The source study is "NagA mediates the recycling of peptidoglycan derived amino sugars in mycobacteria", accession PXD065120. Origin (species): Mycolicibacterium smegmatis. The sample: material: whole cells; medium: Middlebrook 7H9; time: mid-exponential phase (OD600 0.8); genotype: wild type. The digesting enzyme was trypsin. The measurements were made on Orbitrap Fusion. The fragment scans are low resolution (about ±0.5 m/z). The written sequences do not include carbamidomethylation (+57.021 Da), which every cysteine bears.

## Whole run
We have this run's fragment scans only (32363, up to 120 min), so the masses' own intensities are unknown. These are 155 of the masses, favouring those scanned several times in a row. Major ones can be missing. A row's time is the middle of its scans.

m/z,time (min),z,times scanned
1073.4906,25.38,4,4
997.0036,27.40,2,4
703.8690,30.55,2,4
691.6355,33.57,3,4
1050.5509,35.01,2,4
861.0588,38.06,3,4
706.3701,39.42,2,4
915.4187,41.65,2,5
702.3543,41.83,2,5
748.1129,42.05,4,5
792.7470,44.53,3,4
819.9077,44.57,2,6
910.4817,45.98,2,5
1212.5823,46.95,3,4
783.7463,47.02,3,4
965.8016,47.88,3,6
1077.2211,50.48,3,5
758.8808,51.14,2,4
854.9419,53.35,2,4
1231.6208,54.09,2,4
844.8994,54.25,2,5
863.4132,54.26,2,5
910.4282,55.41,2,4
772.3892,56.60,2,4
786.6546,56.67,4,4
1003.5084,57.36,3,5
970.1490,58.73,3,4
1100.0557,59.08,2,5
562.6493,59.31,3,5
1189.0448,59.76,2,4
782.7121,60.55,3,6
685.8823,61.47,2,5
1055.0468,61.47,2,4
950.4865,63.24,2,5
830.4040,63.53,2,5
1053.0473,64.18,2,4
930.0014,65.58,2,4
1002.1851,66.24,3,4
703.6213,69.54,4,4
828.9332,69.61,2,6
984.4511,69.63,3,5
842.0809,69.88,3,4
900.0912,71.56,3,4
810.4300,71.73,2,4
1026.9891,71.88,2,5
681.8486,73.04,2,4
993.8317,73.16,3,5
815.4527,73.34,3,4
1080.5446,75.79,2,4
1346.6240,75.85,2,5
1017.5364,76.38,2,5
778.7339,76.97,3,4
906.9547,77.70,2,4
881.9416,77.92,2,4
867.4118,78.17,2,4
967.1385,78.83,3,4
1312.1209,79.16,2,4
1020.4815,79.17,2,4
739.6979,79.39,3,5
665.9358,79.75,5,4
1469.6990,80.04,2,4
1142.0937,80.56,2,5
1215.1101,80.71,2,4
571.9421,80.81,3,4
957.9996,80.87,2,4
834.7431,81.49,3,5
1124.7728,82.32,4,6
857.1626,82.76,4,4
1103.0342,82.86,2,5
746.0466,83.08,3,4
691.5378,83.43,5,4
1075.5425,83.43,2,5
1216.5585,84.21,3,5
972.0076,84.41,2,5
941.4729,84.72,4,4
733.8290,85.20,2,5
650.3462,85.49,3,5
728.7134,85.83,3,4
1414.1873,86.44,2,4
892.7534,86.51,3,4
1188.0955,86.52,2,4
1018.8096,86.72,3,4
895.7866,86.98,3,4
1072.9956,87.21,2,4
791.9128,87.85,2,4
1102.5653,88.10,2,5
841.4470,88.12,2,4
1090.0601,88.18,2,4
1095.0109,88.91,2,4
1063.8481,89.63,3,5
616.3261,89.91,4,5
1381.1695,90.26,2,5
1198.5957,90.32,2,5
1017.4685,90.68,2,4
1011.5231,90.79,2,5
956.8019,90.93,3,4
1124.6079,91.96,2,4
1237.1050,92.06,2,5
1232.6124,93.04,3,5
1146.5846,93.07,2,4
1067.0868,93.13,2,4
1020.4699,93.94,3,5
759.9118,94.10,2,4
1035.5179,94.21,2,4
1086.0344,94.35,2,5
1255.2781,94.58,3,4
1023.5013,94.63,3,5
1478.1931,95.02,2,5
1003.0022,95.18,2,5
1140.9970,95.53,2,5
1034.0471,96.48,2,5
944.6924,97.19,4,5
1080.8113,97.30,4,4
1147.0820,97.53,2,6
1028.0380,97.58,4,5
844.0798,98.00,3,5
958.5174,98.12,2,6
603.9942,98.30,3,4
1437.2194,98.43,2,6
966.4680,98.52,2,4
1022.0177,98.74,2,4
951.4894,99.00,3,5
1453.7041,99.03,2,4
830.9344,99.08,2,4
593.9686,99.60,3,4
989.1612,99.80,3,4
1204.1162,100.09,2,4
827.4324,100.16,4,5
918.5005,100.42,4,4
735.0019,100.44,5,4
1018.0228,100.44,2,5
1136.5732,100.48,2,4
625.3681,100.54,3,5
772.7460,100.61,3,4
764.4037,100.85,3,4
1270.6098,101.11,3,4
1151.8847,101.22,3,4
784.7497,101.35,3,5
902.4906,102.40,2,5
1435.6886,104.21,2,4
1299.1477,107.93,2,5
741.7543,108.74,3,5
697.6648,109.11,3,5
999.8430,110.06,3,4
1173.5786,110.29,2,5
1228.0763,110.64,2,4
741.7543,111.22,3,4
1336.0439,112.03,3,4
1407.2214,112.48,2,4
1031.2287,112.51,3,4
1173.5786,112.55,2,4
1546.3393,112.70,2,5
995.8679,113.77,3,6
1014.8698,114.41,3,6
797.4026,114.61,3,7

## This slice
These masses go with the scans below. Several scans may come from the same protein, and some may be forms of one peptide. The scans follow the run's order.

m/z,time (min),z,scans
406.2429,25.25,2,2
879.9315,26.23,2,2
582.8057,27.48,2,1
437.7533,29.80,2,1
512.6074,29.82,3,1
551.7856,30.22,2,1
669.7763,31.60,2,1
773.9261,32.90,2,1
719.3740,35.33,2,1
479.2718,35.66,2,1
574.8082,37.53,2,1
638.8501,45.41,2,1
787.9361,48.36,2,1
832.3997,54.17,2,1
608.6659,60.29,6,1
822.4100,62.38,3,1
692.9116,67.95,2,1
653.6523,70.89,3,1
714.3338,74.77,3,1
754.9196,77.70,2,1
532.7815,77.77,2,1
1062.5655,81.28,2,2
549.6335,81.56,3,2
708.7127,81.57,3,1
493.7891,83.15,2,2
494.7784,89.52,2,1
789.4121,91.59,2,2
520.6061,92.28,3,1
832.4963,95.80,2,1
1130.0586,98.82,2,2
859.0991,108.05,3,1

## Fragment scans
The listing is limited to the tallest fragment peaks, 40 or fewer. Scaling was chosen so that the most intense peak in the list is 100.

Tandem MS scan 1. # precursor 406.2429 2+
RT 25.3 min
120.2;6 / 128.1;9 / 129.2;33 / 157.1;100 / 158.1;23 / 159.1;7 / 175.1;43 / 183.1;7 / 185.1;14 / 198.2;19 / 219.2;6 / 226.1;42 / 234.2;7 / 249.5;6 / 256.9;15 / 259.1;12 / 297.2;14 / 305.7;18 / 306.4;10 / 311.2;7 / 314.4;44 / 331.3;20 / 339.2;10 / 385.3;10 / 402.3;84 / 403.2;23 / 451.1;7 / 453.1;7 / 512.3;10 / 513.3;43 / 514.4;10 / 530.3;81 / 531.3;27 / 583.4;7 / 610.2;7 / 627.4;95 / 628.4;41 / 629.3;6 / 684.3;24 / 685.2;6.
Peak identities: a2 or y1-H2O 157.1, y6 627.4, y4 402.3, y5 530.3, y6^2 314.4, y1 175.1, y5-NH3 513.3, y6+i 628.4, y5+i 531.3, y4+i 403.2, y3 331.3, b2 185.1, y5-NH3+i 514.4, y5-H2O 512.3, y4-NH3 385.3
Peptide matches:
1. ALPQAGVR	confident
From: 1,4-alpha-glucan branching enzyme (MSMEG_2349, A0QUV4)

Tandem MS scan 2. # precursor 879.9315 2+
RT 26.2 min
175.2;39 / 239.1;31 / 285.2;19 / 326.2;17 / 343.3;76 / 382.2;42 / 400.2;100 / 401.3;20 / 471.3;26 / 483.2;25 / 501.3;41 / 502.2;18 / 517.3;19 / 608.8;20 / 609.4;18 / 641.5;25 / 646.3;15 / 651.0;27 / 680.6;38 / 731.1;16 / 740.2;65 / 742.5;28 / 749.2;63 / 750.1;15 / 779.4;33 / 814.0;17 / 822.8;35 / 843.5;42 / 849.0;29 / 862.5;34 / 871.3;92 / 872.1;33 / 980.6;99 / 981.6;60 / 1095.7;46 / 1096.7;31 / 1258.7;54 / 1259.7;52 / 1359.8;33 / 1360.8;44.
Peak identities: b3 400.2, y9 980.6, parent-H2O^2 871.3, y3 343.3, y13^2 749.2, y9+i 981.6, y11 1258.7, y11+i 1259.7, y10 1095.7, b3-H2O 382.2, y8 843.5, b4 501.3, y1 175.2, y12^2 680.6, y14^2 822.8, y12 1359.8, b6 779.4, y10+i 1096.7, y7 742.5, y4 471.3, y6 641.5, b4-H2O 483.2, b3+i 401.3, b4+i 502.2, y3-NH3 326.2, b5-H2O 646.3
Peptide matches:
1. DFHTYDHTTGLKPAR	confident
From: 1,4-alpha-glucan branching enzyme (MSMEG_2349, A0QUV4)

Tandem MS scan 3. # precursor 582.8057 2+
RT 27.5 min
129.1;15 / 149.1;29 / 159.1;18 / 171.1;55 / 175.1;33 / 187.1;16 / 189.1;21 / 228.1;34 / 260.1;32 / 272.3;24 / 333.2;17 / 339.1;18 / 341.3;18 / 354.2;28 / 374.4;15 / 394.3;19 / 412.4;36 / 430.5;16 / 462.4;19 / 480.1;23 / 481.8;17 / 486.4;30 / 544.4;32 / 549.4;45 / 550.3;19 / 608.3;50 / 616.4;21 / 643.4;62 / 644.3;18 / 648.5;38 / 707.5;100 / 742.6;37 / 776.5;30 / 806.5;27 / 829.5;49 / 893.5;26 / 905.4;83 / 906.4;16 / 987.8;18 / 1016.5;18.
Peak identities: y6 707.5, b2 171.1, y5 608.3, y2-H2O 228.1, y1 175.1, y6^2 354.2, y7 806.5, y8 893.5, b3 272.3, y4 480.1, b4-H2O 341.3, y3 333.2
Peptide matches:
1. LGTSVVQM(ox)SAR	confident
From: FMN-dependent monooxygenase (MSMEG_5920, A0R4Q8)

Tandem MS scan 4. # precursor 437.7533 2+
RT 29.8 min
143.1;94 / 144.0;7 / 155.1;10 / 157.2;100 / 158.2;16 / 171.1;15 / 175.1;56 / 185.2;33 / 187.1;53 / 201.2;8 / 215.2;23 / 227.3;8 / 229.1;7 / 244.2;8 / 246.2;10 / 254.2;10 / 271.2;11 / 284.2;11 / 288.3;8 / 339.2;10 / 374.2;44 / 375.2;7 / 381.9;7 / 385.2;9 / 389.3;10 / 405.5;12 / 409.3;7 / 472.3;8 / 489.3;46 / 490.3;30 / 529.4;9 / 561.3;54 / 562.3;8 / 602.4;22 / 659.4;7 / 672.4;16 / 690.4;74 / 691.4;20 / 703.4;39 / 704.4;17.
Peak identities: a2 or y1-H2O 157.2, y6 690.4, y1 175.1, y5 561.3, b2 185.2, y4 490.3, y6+i 691.4, y6-H2O or a7 672.4, y2-NH3 271.2, y3 389.3, b4 385.2, y2 288.3, y5+i 562.3, y4-H2O 472.3
Peptide matches:
1. ALEATTLR	confident
From: 1,4-alpha-glucan branching enzyme (MSMEG_2349, A0QUV4)

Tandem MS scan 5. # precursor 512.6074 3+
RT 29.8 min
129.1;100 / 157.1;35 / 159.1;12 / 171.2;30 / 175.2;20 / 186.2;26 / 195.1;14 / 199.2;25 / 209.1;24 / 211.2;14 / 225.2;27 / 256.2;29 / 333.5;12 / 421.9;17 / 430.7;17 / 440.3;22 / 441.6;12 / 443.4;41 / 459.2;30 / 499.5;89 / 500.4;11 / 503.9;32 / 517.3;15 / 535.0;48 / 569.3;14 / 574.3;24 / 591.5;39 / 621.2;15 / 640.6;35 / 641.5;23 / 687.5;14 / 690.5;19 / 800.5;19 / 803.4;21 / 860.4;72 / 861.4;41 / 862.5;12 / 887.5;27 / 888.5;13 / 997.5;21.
Peak identities: a2 129.1, y9^2 499.5, y8 860.4, y10^2 535.0, y8+i 861.4, y11^2 591.5, b2 157.1, y12^2 or y6 640.6, b3 256.2, y4 440.3, y9 997.5, y7 803.4, y1 175.2, y13^2 690.5, y8^2 430.7, y5 569.3, y9^3 333.5
Peptide matches:
1. GVVVLAHGYAEHAGR	confident
From: Monoacylglycerol lipase (MSMEG_0220, A0QNZ7)

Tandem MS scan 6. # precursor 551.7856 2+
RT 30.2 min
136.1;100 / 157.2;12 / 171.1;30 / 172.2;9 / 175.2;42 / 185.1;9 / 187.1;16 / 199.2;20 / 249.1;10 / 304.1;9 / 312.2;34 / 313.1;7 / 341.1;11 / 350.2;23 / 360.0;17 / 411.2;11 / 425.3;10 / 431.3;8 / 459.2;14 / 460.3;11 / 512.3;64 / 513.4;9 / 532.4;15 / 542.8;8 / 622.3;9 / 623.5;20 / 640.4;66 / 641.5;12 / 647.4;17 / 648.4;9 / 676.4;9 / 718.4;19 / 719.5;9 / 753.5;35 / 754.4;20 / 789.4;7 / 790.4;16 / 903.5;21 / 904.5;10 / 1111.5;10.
Peak identities: immonium Y 136.1, y5 640.4, y4 512.3, y1 175.2, y6 753.5, y2 312.2, b3 350.2, y6+i 754.4, b2 187.1, y7^2 459.2, y5+i 641.5, y1-H2O 157.2, y3 425.3, y4+i 513.4, parent-H2O^2 542.8
Peptide matches:
1. EGYLQSIHR	confident
From: Methyltransferase type 11 (MSMEI_6074, I7FMH0)

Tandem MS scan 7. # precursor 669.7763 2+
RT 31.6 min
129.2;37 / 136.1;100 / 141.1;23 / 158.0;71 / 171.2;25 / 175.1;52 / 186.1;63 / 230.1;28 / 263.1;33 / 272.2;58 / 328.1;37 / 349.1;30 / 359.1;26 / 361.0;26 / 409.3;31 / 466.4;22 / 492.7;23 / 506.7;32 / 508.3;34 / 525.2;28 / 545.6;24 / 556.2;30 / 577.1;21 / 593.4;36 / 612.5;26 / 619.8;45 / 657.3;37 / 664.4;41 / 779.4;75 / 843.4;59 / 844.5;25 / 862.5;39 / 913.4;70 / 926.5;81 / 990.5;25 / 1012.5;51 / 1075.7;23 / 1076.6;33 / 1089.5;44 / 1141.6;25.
Peak identities: immonium Y 136.1, a2 158.0, b2 186.1, y7 843.4, y1 175.1, y5 657.3, y3 409.3, y4 556.2, b3 349.1, y7+i 844.5, y8 990.5, y9^2 577.1
Peptide matches:
1. NAYM(ox)DATM(ox)AYR	confident
From: Formamidase (MSMEI_5190, I7GF71)

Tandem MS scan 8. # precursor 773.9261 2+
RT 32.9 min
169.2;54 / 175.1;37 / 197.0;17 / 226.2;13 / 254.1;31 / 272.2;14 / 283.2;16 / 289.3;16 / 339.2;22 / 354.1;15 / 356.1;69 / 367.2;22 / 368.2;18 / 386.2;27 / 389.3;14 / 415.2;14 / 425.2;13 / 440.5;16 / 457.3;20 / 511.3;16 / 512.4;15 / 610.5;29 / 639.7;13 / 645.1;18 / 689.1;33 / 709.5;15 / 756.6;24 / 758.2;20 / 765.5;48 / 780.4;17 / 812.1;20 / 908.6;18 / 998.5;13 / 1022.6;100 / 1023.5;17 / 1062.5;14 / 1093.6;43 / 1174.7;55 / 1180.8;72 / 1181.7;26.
Peak identities: y12 1022.6, y14 1180.8, y13 1093.6, y1 175.1, y16^2 689.1, y6 610.5, y14+i 1181.7, b4 367.2, a4 339.2, y10 908.6, y8 780.4, y12+i 1023.5, y7 709.5
Peptide matches:
1. IGPVSAGGGAAVGGHAIR	confident
From: Holliday junction branch migration complex subunit RuvA (ruvA, A0QWH5)

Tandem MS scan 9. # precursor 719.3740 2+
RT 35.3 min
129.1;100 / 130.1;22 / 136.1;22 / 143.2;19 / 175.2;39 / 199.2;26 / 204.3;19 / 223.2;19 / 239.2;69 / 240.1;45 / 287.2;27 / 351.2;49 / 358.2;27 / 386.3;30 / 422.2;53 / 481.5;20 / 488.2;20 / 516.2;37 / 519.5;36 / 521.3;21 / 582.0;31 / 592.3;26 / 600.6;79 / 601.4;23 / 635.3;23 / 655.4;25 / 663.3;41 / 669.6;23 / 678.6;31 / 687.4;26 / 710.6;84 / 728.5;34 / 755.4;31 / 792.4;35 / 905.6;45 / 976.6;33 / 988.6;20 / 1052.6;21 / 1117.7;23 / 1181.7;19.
Peak identities: y1-H2O 129.1, parent-H2O^2 710.6, b2-H2O 239.2, y4 422.2, y3 351.2, y9 905.6, y7 663.3, y8 792.4, b3 386.3, a3 358.2, y6 592.3, y12^2 655.4, y5 521.3, y10 1052.6, a9 988.6, y11 1181.7, y2 204.3
Peptide matches:
1. QKEFIEAAVAM(ox)GK	confident
From: Binding-protein-dependent transport systems inner membrane component (MSMEI_0626, I7FWQ8)

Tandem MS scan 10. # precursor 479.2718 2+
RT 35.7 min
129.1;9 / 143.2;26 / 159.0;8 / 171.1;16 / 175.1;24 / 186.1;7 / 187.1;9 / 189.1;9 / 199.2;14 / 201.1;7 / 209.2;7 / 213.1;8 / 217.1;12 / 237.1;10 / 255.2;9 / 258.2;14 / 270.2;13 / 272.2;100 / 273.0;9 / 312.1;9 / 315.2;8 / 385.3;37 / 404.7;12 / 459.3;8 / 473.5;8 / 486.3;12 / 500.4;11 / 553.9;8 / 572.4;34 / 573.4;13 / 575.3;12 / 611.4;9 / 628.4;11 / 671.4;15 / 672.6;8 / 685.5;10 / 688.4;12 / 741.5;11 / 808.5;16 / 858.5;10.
Peak identities: y2 272.2, y1 175.1, y6-NH3 671.4, b3 270.2, y6 688.4, y5 575.3, y8 858.5, a2 129.1, y2-NH3 255.2, y6-NH3+i 672.6
Peptide matches:
1. VGIISTDPR	confident
From: Molybdopterin molybdenumtransferase (moeA1, I7GE74)

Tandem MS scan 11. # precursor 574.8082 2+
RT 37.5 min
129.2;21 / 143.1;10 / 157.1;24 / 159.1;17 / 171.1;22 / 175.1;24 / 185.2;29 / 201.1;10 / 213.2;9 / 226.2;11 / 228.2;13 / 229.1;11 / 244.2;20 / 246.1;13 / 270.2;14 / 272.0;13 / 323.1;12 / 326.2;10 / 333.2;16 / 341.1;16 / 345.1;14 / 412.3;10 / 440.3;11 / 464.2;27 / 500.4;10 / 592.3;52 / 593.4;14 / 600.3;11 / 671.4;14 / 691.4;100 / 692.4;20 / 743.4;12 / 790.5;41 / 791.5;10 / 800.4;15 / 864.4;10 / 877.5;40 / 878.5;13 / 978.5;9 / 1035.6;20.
Relative to scan 3, the neutral mass is about 15.99 Da lighter. Shared peaks include that scan's b2, y1 and y3. Shifted by that mass: that scan's y4 to 464.2, y5 to 592.3, y6 to 691.4, y7 to 790.5, y8 to 877.5.
Peak identities: y6 691.4, y5 592.3, y7 790.5, y8 877.5, y4 464.2, y1-H2O 157.1, y1 175.1, b2 171.1, a3 244.2, y10 1035.6, y6+i 692.4, b4-H2O 341.1, y3 333.2, y5+i 593.4, y8+i 878.5, y2 246.1, y2-H2O 228.2, b5-H2O 440.3, y7+i 791.5, a2 143.1, y9 978.5
Peptide matches:
1. LGTSVVQMSAR	confident
From: FMN-dependent monooxygenase (MSMEG_5920, A0R4Q8)

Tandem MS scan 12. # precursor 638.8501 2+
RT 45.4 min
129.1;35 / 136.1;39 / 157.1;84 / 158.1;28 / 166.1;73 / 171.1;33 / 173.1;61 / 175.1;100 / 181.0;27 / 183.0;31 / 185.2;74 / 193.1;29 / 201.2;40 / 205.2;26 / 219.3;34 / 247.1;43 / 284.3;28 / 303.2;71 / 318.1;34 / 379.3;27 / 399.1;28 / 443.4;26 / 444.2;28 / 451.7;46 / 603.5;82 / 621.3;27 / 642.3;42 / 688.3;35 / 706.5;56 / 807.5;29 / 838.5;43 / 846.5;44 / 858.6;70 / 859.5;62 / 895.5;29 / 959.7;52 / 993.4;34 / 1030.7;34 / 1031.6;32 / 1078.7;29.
Peak identities: y1 175.1, y1-H2O 157.1, b6 603.5, y8 858.6, y9 959.7, b2 247.1, a2 219.3, b3 318.1, y10 1030.7, y4-NH3 443.4
Peptide matches:
1. VM(ox)ATPSTLATLR	fairly confident
From: Holliday junction branch migration complex subunit RuvA (ruvA, A0QWH5)

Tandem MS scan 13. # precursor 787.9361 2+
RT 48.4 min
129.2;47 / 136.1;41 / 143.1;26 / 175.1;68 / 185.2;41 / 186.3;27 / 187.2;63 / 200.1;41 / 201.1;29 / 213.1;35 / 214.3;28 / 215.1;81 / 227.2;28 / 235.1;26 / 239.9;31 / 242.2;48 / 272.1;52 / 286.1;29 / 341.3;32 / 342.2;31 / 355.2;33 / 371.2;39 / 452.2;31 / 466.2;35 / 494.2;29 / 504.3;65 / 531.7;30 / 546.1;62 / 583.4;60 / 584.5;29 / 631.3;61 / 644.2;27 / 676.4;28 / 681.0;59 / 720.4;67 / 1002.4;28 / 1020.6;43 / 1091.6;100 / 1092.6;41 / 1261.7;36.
Peak identities: y10 1091.6, b2 215.1, y1 175.1, y6 720.4, a2 187.2, y12^2 631.3, y5 583.4, y13^2 681.0, y2 272.1, y9 1020.6, y10+i 1092.6, b4 371.2, y12 1261.7, a3 286.1, y5+i 584.5
Peptide matches:
1. TLVGIAANDHPTLPR	confident
From: Monoacylglycerol lipase (MSMEG_0220, A0QNZ7)

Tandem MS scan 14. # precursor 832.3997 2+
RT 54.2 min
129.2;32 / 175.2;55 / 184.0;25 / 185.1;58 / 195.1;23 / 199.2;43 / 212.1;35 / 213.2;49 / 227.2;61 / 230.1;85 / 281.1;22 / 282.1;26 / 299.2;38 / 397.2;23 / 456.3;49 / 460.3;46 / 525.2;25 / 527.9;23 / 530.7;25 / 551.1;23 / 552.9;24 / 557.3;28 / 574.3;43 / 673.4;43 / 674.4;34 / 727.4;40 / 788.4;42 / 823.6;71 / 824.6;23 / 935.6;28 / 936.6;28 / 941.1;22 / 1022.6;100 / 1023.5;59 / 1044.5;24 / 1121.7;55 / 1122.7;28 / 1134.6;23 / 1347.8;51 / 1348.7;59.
Peak identities: y9 1022.6, b2 230.1, parent-H2O^2 823.6, y9+i 1023.5, y1 175.2, y10 1121.7, y12 1347.8, b2-NH3 213.2, y4 460.3, y5 574.3, y6 673.4, y7 788.4, b3-H2O 299.2, b2-H2O 212.1, y10+i 1122.7, y8 935.6, y5-NH3 557.3, b5-H2O 525.2, b4-NH3 397.2
Peptide matches:
1. QTSPEVSFDVNPTSR	confident
From: Aconitate hydratase (MSMEI_1081, I7G321)

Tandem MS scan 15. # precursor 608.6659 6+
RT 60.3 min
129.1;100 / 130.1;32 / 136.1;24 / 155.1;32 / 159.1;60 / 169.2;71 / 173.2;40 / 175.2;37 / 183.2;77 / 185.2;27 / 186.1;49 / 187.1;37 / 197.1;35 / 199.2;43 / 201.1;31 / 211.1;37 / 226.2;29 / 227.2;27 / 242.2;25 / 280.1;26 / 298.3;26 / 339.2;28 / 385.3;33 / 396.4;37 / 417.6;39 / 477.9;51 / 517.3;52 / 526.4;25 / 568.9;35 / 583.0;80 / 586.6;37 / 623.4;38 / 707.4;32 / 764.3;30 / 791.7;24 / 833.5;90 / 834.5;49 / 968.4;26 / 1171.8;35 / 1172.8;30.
Peak identities: y7 833.5, y7+i 834.5, a2 173.2, y5 623.4, y10^2 586.6, y1 175.2, y10 1171.8, y3 385.3, b2 201.1, y10+i 1172.8, b3-H2O 280.1, b3 298.3, immonium Y 136.1
Peptide matches:
1. EAPVTSDGPHYPLPLTGEGTTGLGKPLKPITHPLR	fairly confident
From: FMN-dependent monooxygenase (MSMEG_5920, A0R4Q8)

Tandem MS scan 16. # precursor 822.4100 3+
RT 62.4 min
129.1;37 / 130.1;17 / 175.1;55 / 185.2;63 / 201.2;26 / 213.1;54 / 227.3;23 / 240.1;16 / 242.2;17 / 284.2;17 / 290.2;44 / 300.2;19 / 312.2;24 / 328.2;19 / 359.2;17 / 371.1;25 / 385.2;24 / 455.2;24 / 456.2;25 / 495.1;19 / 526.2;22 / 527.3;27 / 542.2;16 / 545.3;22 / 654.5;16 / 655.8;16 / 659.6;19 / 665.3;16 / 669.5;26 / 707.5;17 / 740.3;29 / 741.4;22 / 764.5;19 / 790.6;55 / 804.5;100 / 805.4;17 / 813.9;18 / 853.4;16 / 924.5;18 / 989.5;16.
Peak identities: a2 185.2, y16^2 790.6, b2 213.1, y1-H2O 129.1, y8 740.3, y5 527.3, y2-NH3 201.2, y7 669.5, b3 312.2, y15^3 495.1, y10 924.5, b14^2 707.5, a3 284.2, y9 853.4
Peptide matches:
1. IVVESTGAEPETAEQALAAADGHAK	fairly confident
From: N-acetylmuramic acid 6-phosphate etherase (murQ, A0QNX1)

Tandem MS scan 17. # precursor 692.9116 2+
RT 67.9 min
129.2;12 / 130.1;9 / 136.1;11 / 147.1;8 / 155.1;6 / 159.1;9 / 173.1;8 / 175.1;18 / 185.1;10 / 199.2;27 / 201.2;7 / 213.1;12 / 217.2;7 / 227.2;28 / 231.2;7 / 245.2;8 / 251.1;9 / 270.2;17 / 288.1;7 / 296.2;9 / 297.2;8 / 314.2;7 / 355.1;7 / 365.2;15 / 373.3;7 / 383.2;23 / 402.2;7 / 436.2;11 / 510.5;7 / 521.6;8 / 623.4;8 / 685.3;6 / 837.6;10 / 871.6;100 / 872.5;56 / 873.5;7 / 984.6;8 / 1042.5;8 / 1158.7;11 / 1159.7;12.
Peak identities: y8 871.6, y8+i 872.5, b4-H2O 383.2, y1 175.1, b2 213.1, y8^2 436.2, a2 185.1, b3-H2O 296.2, b3 314.2, y3-H2O 355.1
Peptide matches:
1. VLTSLAEQGLVVR	confident
From: MarR-family transcriptional regulator (MSMEI_5538, I7FSZ4)

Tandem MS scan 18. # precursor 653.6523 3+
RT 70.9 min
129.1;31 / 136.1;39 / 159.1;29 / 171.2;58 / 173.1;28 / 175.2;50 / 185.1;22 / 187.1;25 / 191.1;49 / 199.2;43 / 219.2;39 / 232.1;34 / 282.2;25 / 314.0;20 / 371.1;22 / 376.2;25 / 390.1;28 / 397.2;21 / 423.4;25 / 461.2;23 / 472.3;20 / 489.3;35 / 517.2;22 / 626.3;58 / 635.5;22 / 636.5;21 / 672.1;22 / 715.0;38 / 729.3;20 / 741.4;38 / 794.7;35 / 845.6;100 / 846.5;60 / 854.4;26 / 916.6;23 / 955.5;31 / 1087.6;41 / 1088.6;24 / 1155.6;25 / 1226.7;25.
Peak identities: a2 171.2, y6 626.3, y1 175.2, b2 199.2, y7 741.4, y14^2 715.0, y15^2 794.7, y5 489.3, y2 232.1, y9 955.5, y8 854.4, b3-H2O 282.2, y4 376.2, y11 1155.6, y12 1226.7, b4 371.1, y5-NH3 472.3
Peptide matches:
1. TPTACAMASLTLDHLSGGR	confident
From: FMN-dependent monooxygenase (MSMEG_5920, A0R4Q8)

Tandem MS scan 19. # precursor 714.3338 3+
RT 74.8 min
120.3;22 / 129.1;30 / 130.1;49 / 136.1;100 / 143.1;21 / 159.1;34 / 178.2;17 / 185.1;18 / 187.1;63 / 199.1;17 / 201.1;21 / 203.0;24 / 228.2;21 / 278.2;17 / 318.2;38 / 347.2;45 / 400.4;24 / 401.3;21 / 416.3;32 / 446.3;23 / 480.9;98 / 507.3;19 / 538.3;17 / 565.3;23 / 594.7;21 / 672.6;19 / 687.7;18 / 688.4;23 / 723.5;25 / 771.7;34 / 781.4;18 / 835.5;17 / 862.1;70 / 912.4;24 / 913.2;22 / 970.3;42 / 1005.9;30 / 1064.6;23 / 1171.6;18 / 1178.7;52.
Peak identities: immonium Y 136.1, y9^2 480.9, y15^2 862.1, y17^2 970.3, b3 318.2, y14-H2O^2 771.7, immonium W 159.1, y8^2 416.3, y18^2 1005.9, y13^2 723.5, y16^2 912.4, b2 203.0, y4 400.4, immonium F 120.3, y11^2 594.7, y2-H2O 228.2, y11-NH3 1171.6, y12^2 687.7, b2-H2O 185.1, y10^2 or y5-H2O 538.3
Peptide matches:
1. MADTYNAWLDEGFARPGAR	confident
From: FMN-dependent monooxygenase (MSMEG_5920, A0R4Q8)

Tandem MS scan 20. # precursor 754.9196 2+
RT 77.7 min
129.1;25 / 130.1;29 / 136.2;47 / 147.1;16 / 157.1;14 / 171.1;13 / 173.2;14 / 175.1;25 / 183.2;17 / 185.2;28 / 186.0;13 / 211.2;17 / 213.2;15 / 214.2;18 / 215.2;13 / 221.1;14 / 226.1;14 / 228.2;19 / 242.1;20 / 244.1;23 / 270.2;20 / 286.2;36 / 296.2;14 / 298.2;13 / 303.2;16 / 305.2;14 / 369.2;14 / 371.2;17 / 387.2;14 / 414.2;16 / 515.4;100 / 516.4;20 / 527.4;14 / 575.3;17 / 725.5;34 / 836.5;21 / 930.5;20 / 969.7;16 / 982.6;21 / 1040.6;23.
Peak identities: y5 515.4, b3 286.2, y7 725.5, y1-NH3 130.1, y1-H2O 129.1, y9 982.6, y8-NH3 836.5, y5+i 516.4, y1 147.1, b4 414.2, b5 527.4, b2 173.2, y3 305.2
Peptide matches:
1. DGLQIEQPIPLSAK	confident
From: 3-hydroxy-3-methylglutaryl-CoA lyase (MSMEG_2072, A0QU45)

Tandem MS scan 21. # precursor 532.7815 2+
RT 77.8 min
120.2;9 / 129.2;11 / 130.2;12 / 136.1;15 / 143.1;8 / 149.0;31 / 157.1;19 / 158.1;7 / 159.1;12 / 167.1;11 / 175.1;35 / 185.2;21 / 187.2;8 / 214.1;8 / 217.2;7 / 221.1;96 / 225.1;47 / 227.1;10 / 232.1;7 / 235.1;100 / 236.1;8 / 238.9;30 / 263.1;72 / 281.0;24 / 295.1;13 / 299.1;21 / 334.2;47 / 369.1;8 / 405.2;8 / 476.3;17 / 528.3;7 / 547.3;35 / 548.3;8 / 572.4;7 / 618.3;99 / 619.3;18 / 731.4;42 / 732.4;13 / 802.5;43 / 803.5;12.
Peak identities: a2 235.1, y6 618.3, b2 263.1, b3 334.2, y8 802.5, y7 731.4, y1 175.1, y5 547.3, y1-H2O 157.1, y6+i 619.3, y4 476.3, y7+i 732.4, y8+i 803.5, immonium F 120.2, y5+i 548.3, y3 405.2
Peptide matches:
1. DFAIAAAMVR	confident
From: Aconitate hydratase (MSMEI_1081, I7G321)

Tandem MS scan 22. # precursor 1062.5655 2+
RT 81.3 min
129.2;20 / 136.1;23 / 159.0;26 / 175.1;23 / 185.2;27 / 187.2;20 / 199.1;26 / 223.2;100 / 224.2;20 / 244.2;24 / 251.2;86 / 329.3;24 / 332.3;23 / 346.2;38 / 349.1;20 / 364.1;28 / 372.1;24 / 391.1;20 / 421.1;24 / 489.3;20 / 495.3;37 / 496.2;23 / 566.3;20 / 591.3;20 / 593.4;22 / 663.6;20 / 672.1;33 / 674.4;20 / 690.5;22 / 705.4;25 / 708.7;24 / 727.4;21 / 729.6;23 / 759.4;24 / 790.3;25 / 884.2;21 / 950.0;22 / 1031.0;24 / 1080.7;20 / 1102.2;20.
Peak identities: a2 223.2, b2 251.2, b3-H2O 346.2, y4 495.3, b3 364.1, immonium W 159.0, b8-H2O 759.4, immonium Y 136.1, y3 332.3, b7 690.5, y1-H2O 129.2, y12^2 674.4, b6 591.3
Peptide matches:
1. HILGLGVSGPQVVEGWYGQK	fairly confident
From: FMN-dependent monooxygenase (MSMEG_5920, A0R4Q8)

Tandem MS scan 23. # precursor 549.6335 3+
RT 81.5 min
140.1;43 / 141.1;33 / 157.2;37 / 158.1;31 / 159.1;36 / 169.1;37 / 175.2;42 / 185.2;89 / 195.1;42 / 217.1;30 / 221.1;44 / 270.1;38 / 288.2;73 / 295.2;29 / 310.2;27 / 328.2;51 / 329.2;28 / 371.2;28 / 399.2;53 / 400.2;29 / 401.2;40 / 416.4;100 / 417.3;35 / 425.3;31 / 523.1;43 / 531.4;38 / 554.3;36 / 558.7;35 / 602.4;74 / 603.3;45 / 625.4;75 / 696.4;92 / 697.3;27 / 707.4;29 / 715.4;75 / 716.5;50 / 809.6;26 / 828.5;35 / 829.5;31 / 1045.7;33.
Peak identities: y6 696.4, y5 625.4, y1 175.2, a2 169.1, y4 554.3, y3 425.3, y2-NH3 295.2, y6+i 697.3, y7 809.6
Peptide matches:
1. VPALADAAELAAELHR	fairly confident
From: 3-hydroxy-3-methylglutaryl-CoA lyase (MSMEG_2072, A0QU45)

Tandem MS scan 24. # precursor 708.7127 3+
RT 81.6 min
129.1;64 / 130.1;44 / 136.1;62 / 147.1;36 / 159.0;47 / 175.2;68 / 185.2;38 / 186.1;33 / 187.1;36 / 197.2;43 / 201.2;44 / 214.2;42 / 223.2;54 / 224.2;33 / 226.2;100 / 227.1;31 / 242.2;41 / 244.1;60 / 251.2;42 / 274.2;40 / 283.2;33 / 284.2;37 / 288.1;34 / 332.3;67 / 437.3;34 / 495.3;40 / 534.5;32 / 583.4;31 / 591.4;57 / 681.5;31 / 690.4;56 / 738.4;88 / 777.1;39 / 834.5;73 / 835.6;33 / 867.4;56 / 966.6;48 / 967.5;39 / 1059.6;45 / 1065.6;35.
Same neutral mass as scan 22, in a different charge state and at about the same time. Recurring here: that scan's b2, b6, b7, y3 and y4.
Peak identities: y6 738.4, b9 834.5, y3 332.3, y1-H2O 129.1, immonium Y 136.1, b6 591.4, y7 867.4, b7 690.4, a2 223.2, y8 966.6, immonium W 159.0, b11 1059.6, b2 251.2, y4 495.3, y1 147.1, y9 1065.6, b9+i 835.6, b5 534.5, y5 681.5
Peptide matches:
1. HILGLGVSGPQVVEGWYGQK	confident
From: FMN-dependent monooxygenase (MSMEG_5920, A0R4Q8)

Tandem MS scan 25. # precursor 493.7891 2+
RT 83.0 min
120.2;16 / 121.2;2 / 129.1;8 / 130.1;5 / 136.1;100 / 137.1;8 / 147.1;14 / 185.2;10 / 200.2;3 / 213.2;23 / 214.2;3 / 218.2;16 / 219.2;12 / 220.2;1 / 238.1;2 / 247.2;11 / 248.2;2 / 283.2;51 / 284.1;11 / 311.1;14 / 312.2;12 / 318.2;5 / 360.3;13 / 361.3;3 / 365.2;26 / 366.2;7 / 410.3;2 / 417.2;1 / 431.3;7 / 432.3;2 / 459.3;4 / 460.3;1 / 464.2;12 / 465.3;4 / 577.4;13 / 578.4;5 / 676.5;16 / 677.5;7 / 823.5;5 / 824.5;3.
Peak identities: a2 283.2, y3 365.2, y6 676.5, immonium F 120.2, y2 218.2, y1 147.1, b2 311.1, y5 577.4, y4 464.2, y1-H2O 129.1, y6+i 677.5, y3+i 366.2, y5+i 578.4, y7 823.5, y4+i 465.3, y2-H2O 200.2, y7+i 824.5, b3 410.3
Peptide matches:
1. YFVLVFAK	confident
From: Methyltransferase type 11 (MSMEI_6074, I7FMH0)

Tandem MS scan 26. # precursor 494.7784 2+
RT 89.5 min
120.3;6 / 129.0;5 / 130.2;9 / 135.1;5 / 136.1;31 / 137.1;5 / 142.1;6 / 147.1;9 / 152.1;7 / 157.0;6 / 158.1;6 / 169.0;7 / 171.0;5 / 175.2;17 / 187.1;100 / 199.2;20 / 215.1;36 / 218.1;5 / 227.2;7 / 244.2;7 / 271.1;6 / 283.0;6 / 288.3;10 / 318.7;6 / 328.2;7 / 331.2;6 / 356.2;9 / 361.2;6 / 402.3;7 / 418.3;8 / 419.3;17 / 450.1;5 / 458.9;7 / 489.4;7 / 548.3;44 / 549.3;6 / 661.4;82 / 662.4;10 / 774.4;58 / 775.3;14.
Peak identities: a2 187.1, y5 661.4, y6 774.4, y4 548.3, b2 215.1, y1 175.2, y3 419.3, y6+i 775.3, y5+i 662.4, y2 288.3, b3 328.2, y3-NH3 402.3, y2-NH3 271.1, y1-H2O 157.0, y4+i 549.3, y5^2 331.2
Peptide matches:
1. DVILEMLR	confident
From: Aconitate hydratase (MSMEI_1081, I7G321)

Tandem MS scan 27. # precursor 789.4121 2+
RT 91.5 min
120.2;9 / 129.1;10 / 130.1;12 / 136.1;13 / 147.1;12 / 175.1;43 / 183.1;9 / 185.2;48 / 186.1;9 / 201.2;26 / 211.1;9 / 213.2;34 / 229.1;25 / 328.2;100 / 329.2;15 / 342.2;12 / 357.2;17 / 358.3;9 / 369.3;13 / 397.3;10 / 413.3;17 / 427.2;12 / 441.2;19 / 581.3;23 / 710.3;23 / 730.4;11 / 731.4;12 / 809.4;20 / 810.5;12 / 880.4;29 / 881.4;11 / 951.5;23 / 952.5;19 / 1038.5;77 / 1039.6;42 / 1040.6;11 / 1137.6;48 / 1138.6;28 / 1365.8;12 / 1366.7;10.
Peak identities: b3 328.2, y10 1038.5, y11 1137.6, a2 185.2, y1 175.1, y10+i 1039.6, b2 213.2, y8 880.4, y11+i 1138.6, y5 581.3, y9 951.5, y6 710.3, y7 809.4, b4 441.2, a4 413.3, immonium Y 136.1, y13 1365.8, y7+i 810.5, y8+i 881.4, y13+i 1366.7
Peptide matches:
1. VLDIVSAAVEYGADR	confident
From: 3-hydroxy-3-methylglutaryl-CoA lyase (MSMEG_2072, A0QU45)

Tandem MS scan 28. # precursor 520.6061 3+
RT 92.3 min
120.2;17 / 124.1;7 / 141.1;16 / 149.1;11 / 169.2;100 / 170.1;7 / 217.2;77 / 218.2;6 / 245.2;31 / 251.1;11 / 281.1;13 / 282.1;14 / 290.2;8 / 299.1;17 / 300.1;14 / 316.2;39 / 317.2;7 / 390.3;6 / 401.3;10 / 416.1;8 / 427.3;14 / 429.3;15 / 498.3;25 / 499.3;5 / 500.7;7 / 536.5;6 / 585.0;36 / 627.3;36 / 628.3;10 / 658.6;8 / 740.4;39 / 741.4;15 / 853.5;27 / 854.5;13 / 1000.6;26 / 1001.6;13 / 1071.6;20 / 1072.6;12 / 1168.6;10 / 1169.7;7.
Peak identities: a2 217.2, y6 740.4, y10^2 585.0, y5 627.3, b2 245.2, y7 853.5, y8 1000.6, y4 498.3, y9 1071.6, immonium F 120.2, y6+i 741.4, y3 427.3, y7+i 854.5, y8+i 1001.6, y9+i 1072.6, y10 1168.6, y5+i 628.3, y11^2 658.6, y2 290.2, y8^2 500.7, y10+i 1169.7, y9^2 536.5, y10^3 390.3, y4+i 499.3
Peptide matches:
1. IMFPAFLLEAHRD	confident
From: Methyltransferase type 11 (MSMEI_6074, I7FMH0)

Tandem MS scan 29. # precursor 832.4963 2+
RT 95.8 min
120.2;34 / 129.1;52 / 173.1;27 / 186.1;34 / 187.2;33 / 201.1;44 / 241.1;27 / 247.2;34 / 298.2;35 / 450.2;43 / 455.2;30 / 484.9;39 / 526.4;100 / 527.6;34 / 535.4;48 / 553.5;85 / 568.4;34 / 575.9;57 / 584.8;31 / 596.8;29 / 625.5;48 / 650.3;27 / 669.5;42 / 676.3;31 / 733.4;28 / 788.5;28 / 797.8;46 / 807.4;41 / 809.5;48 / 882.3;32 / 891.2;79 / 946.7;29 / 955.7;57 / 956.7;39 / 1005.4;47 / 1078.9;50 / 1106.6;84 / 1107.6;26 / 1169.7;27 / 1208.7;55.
Peak identities: y13 1208.7, b2 129.1, b9 809.5, y6-H2O 568.4, y17-H2O^2 or y17-NH3^2 788.5
Peptide matches:
1. AGTIIGPAQVGLLAAVGR	fairly confident
From: Molybdopterin molybdenumtransferase (moeA1, I7GE74)

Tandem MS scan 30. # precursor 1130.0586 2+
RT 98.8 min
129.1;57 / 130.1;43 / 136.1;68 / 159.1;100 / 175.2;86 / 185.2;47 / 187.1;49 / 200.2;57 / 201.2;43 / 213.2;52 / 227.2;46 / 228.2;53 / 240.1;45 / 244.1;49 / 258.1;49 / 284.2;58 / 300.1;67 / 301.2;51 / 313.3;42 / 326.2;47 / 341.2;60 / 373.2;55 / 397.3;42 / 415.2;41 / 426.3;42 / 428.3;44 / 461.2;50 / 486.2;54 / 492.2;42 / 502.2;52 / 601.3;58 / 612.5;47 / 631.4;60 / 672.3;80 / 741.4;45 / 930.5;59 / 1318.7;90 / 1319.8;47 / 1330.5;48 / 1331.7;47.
Peak identities: y14 1318.7, y1 175.2, b7 672.3, y7 631.4, y10 930.5, b6 601.3, b4 373.2, b5 486.2, y5 461.2, b3 258.1, y14+i 1319.8, b3-H2O 240.1
Peptide matches:
1. AADDLDAIGVSADDTVVGLAASGR	fairly confident
From: N-acetylmuramic acid 6-phosphate etherase (murQ, A0QNX1)

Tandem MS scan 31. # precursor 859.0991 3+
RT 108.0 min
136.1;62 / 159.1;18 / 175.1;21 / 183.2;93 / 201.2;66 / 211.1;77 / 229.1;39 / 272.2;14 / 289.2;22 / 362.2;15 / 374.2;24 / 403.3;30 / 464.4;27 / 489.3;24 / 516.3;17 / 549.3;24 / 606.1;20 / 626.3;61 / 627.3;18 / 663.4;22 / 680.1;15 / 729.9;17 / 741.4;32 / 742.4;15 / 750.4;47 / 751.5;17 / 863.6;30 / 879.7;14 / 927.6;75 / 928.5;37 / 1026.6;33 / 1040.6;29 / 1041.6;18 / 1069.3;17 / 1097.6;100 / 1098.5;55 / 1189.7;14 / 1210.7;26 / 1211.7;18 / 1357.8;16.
Peak identities: y10 1097.6, b2-H2O 211.1, y8 927.6, a2 201.2, immonium Y 136.1, y5 626.3, y10+i 1098.5, b2 229.1, y8+i 928.5, y6 741.4, y9 1040.6, y8^2 464.4, y11 1210.7, y10^2 549.3, y4 489.3, y2 289.2, y1 175.1, y11^2 606.1, y11+i 1211.7, immonium W 159.1, y9+i 1041.6, y5+i 627.3, y18^2 1069.3, y13^2 729.9, y12 1357.8, y6+i 742.4, y2-NH3 272.2, y15^2 879.7
Peptide matches:
1. VEPLYSEWLTFIGISVDHAENR	confident
From: Formamidase (MSMEI_5190, I7GF71)

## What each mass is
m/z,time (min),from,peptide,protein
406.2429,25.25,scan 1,ALPQAGVR,"1,4-alpha-glucan branching enzyme (A0QUV4)"
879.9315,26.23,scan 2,DFHTYDHTTGLKPAR,"1,4-alpha-glucan branching enzyme (A0QUV4)"
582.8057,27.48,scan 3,LGTSVVQM(ox)SAR,FMN-dependent monooxygenase (A0R4Q8)
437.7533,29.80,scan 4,ALEATTLR,"1,4-alpha-glucan branching enzyme (A0QUV4)"
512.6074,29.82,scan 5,GVVVLAHGYAEHAGR,MSMEG_0220
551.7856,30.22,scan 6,EGYLQSIHR,Methyltransferase type 11 (I7FMH0)
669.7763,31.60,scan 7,NAYM(ox)DATM(ox)AYR,Formamidase (I7GF71)
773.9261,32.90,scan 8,IGPVSAGGGAAVGGHAIR,ruvA
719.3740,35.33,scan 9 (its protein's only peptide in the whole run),QKEFIEAAVAM(ox)GK,Binding-protein-dependent transport systems inner membrane component (I7FWQ8) (rests on one peptide)
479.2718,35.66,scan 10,VGIISTDPR,moeA1
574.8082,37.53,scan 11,LGTSVVQMSAR,FMN-dependent monooxygenase (A0R4Q8)
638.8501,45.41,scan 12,VM(ox)ATPSTLATLR,ruvA
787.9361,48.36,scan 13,TLVGIAANDHPTLPR,MSMEG_0220
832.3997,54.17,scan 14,QTSPEVSFDVNPTSR,Aconitate hydratase (I7G321)
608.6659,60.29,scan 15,EAPVTSDGPHYPLPLTGEGTTGLGKPLKPITHPLR,FMN-dependent monooxygenase (A0R4Q8)
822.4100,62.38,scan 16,IVVESTGAEPETAEQALAAADGHAK,murQ
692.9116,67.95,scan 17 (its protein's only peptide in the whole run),VLTSLAEQGLVVR,MarR-family transcriptional regulator (I7FSZ4) (rests on one peptide)
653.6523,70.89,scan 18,TPTACAMASLTLDHLSGGR,FMN-dependent monooxygenase (A0R4Q8)
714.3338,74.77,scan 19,MADTYNAWLDEGFARPGAR,FMN-dependent monooxygenase (A0R4Q8)
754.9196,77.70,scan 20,DGLQIEQPIPLSAK,3-hydroxy-3-methylglutaryl-CoA lyase (A0QU45)
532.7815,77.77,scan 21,DFAIAAAMVR,Aconitate hydratase (I7G321)
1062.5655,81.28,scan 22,HILGLGVSGPQVVEGWYGQK,FMN-dependent monooxygenase (A0R4Q8)
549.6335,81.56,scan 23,VPALADAAELAAELHR,3-hydroxy-3-methylglutaryl-CoA lyase (A0QU45)
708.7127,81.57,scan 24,HILGLGVSGPQVVEGWYGQK,FMN-dependent monooxygenase (A0R4Q8)
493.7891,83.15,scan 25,YFVLVFAK,Methyltransferase type 11 (I7FMH0)
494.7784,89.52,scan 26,DVILEMLR,Aconitate hydratase (I7G321)
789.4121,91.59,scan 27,VLDIVSAAVEYGADR,3-hydroxy-3-methylglutaryl-CoA lyase (A0QU45)
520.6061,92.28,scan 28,IMFPAFLLEAHRD,Methyltransferase type 11 (I7FMH0)
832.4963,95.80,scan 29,AGTIIGPAQVGLLAAVGR,moeA1
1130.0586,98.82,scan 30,AADDLDAIGVSADDTVVGLAASGR,murQ
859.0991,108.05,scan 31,VEPLYSEWLTFIGISVDHAENR,Formamidase (I7GF71)

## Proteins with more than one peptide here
- Scans 1, 2 and 4: 3 peptides of 1,4-alpha-glucan branching enzyme (MSMEG_2349, A0QUV4). These scans cover residues 96-103, 262-276 and 353-360 of its 514 residues.
- Scans 3, 11, 15, 18, 19, 22 and 24: 5 peptides of FMN-dependent monooxygenase (MSMEG_5920, A0R4Q8). These scans cover residues 59-108, 130-164 and 198-216 of its 343 residues.
- Scans 5 and 13: 2 peptides of Monoacylglycerol lipase (MSMEG_0220, A0QNZ7). These scans cover residues 32-46 and 91-105 of its 280 residues.
- Scans 6, 25 and 28: 3 peptides of Methyltransferase type 11 (MSMEI_6074, I7FMH0). These scans cover residues 142-150, 158-165 and 226-238 of its 238 residues.
- Scans 7 and 31: 2 peptides of Formamidase (MSMEI_5190, I7GF71). These scans cover residues 307-339 of its 415 residues.
- Scans 8 and 12: 2 peptides of Holliday junction branch migration complex subunit RuvA (ruvA, A0QWH5). These scans cover residues 28-39 and 131-148 of its 195 residues.
- Scans 10 and 29: 2 peptides of Molybdopterin molybdenumtransferase (moeA1, I7GE74). These scans cover residues 154-171 and 225-233 of its 415 residues.
- Scans 14, 21 and 26: 3 peptides of Aconitate hydratase (MSMEI_1081, I7G321). These scans cover residues 173-180, 304-313 and 316-330 of its 654 residues.
- Scans 16 and 30: 2 peptides of N-acetylmuramic acid 6-phosphate etherase (murQ, A0QNX1). These scans cover residues 120-143 and 241-265 of its 298 residues.
- Scans 20, 23 and 27: 3 peptides of 3-hydroxy-3-methylglutaryl-CoA lyase (MSMEG_2072, A0QU45). These scans cover residues 16-29, 55-70 and 158-172 of its 300 residues.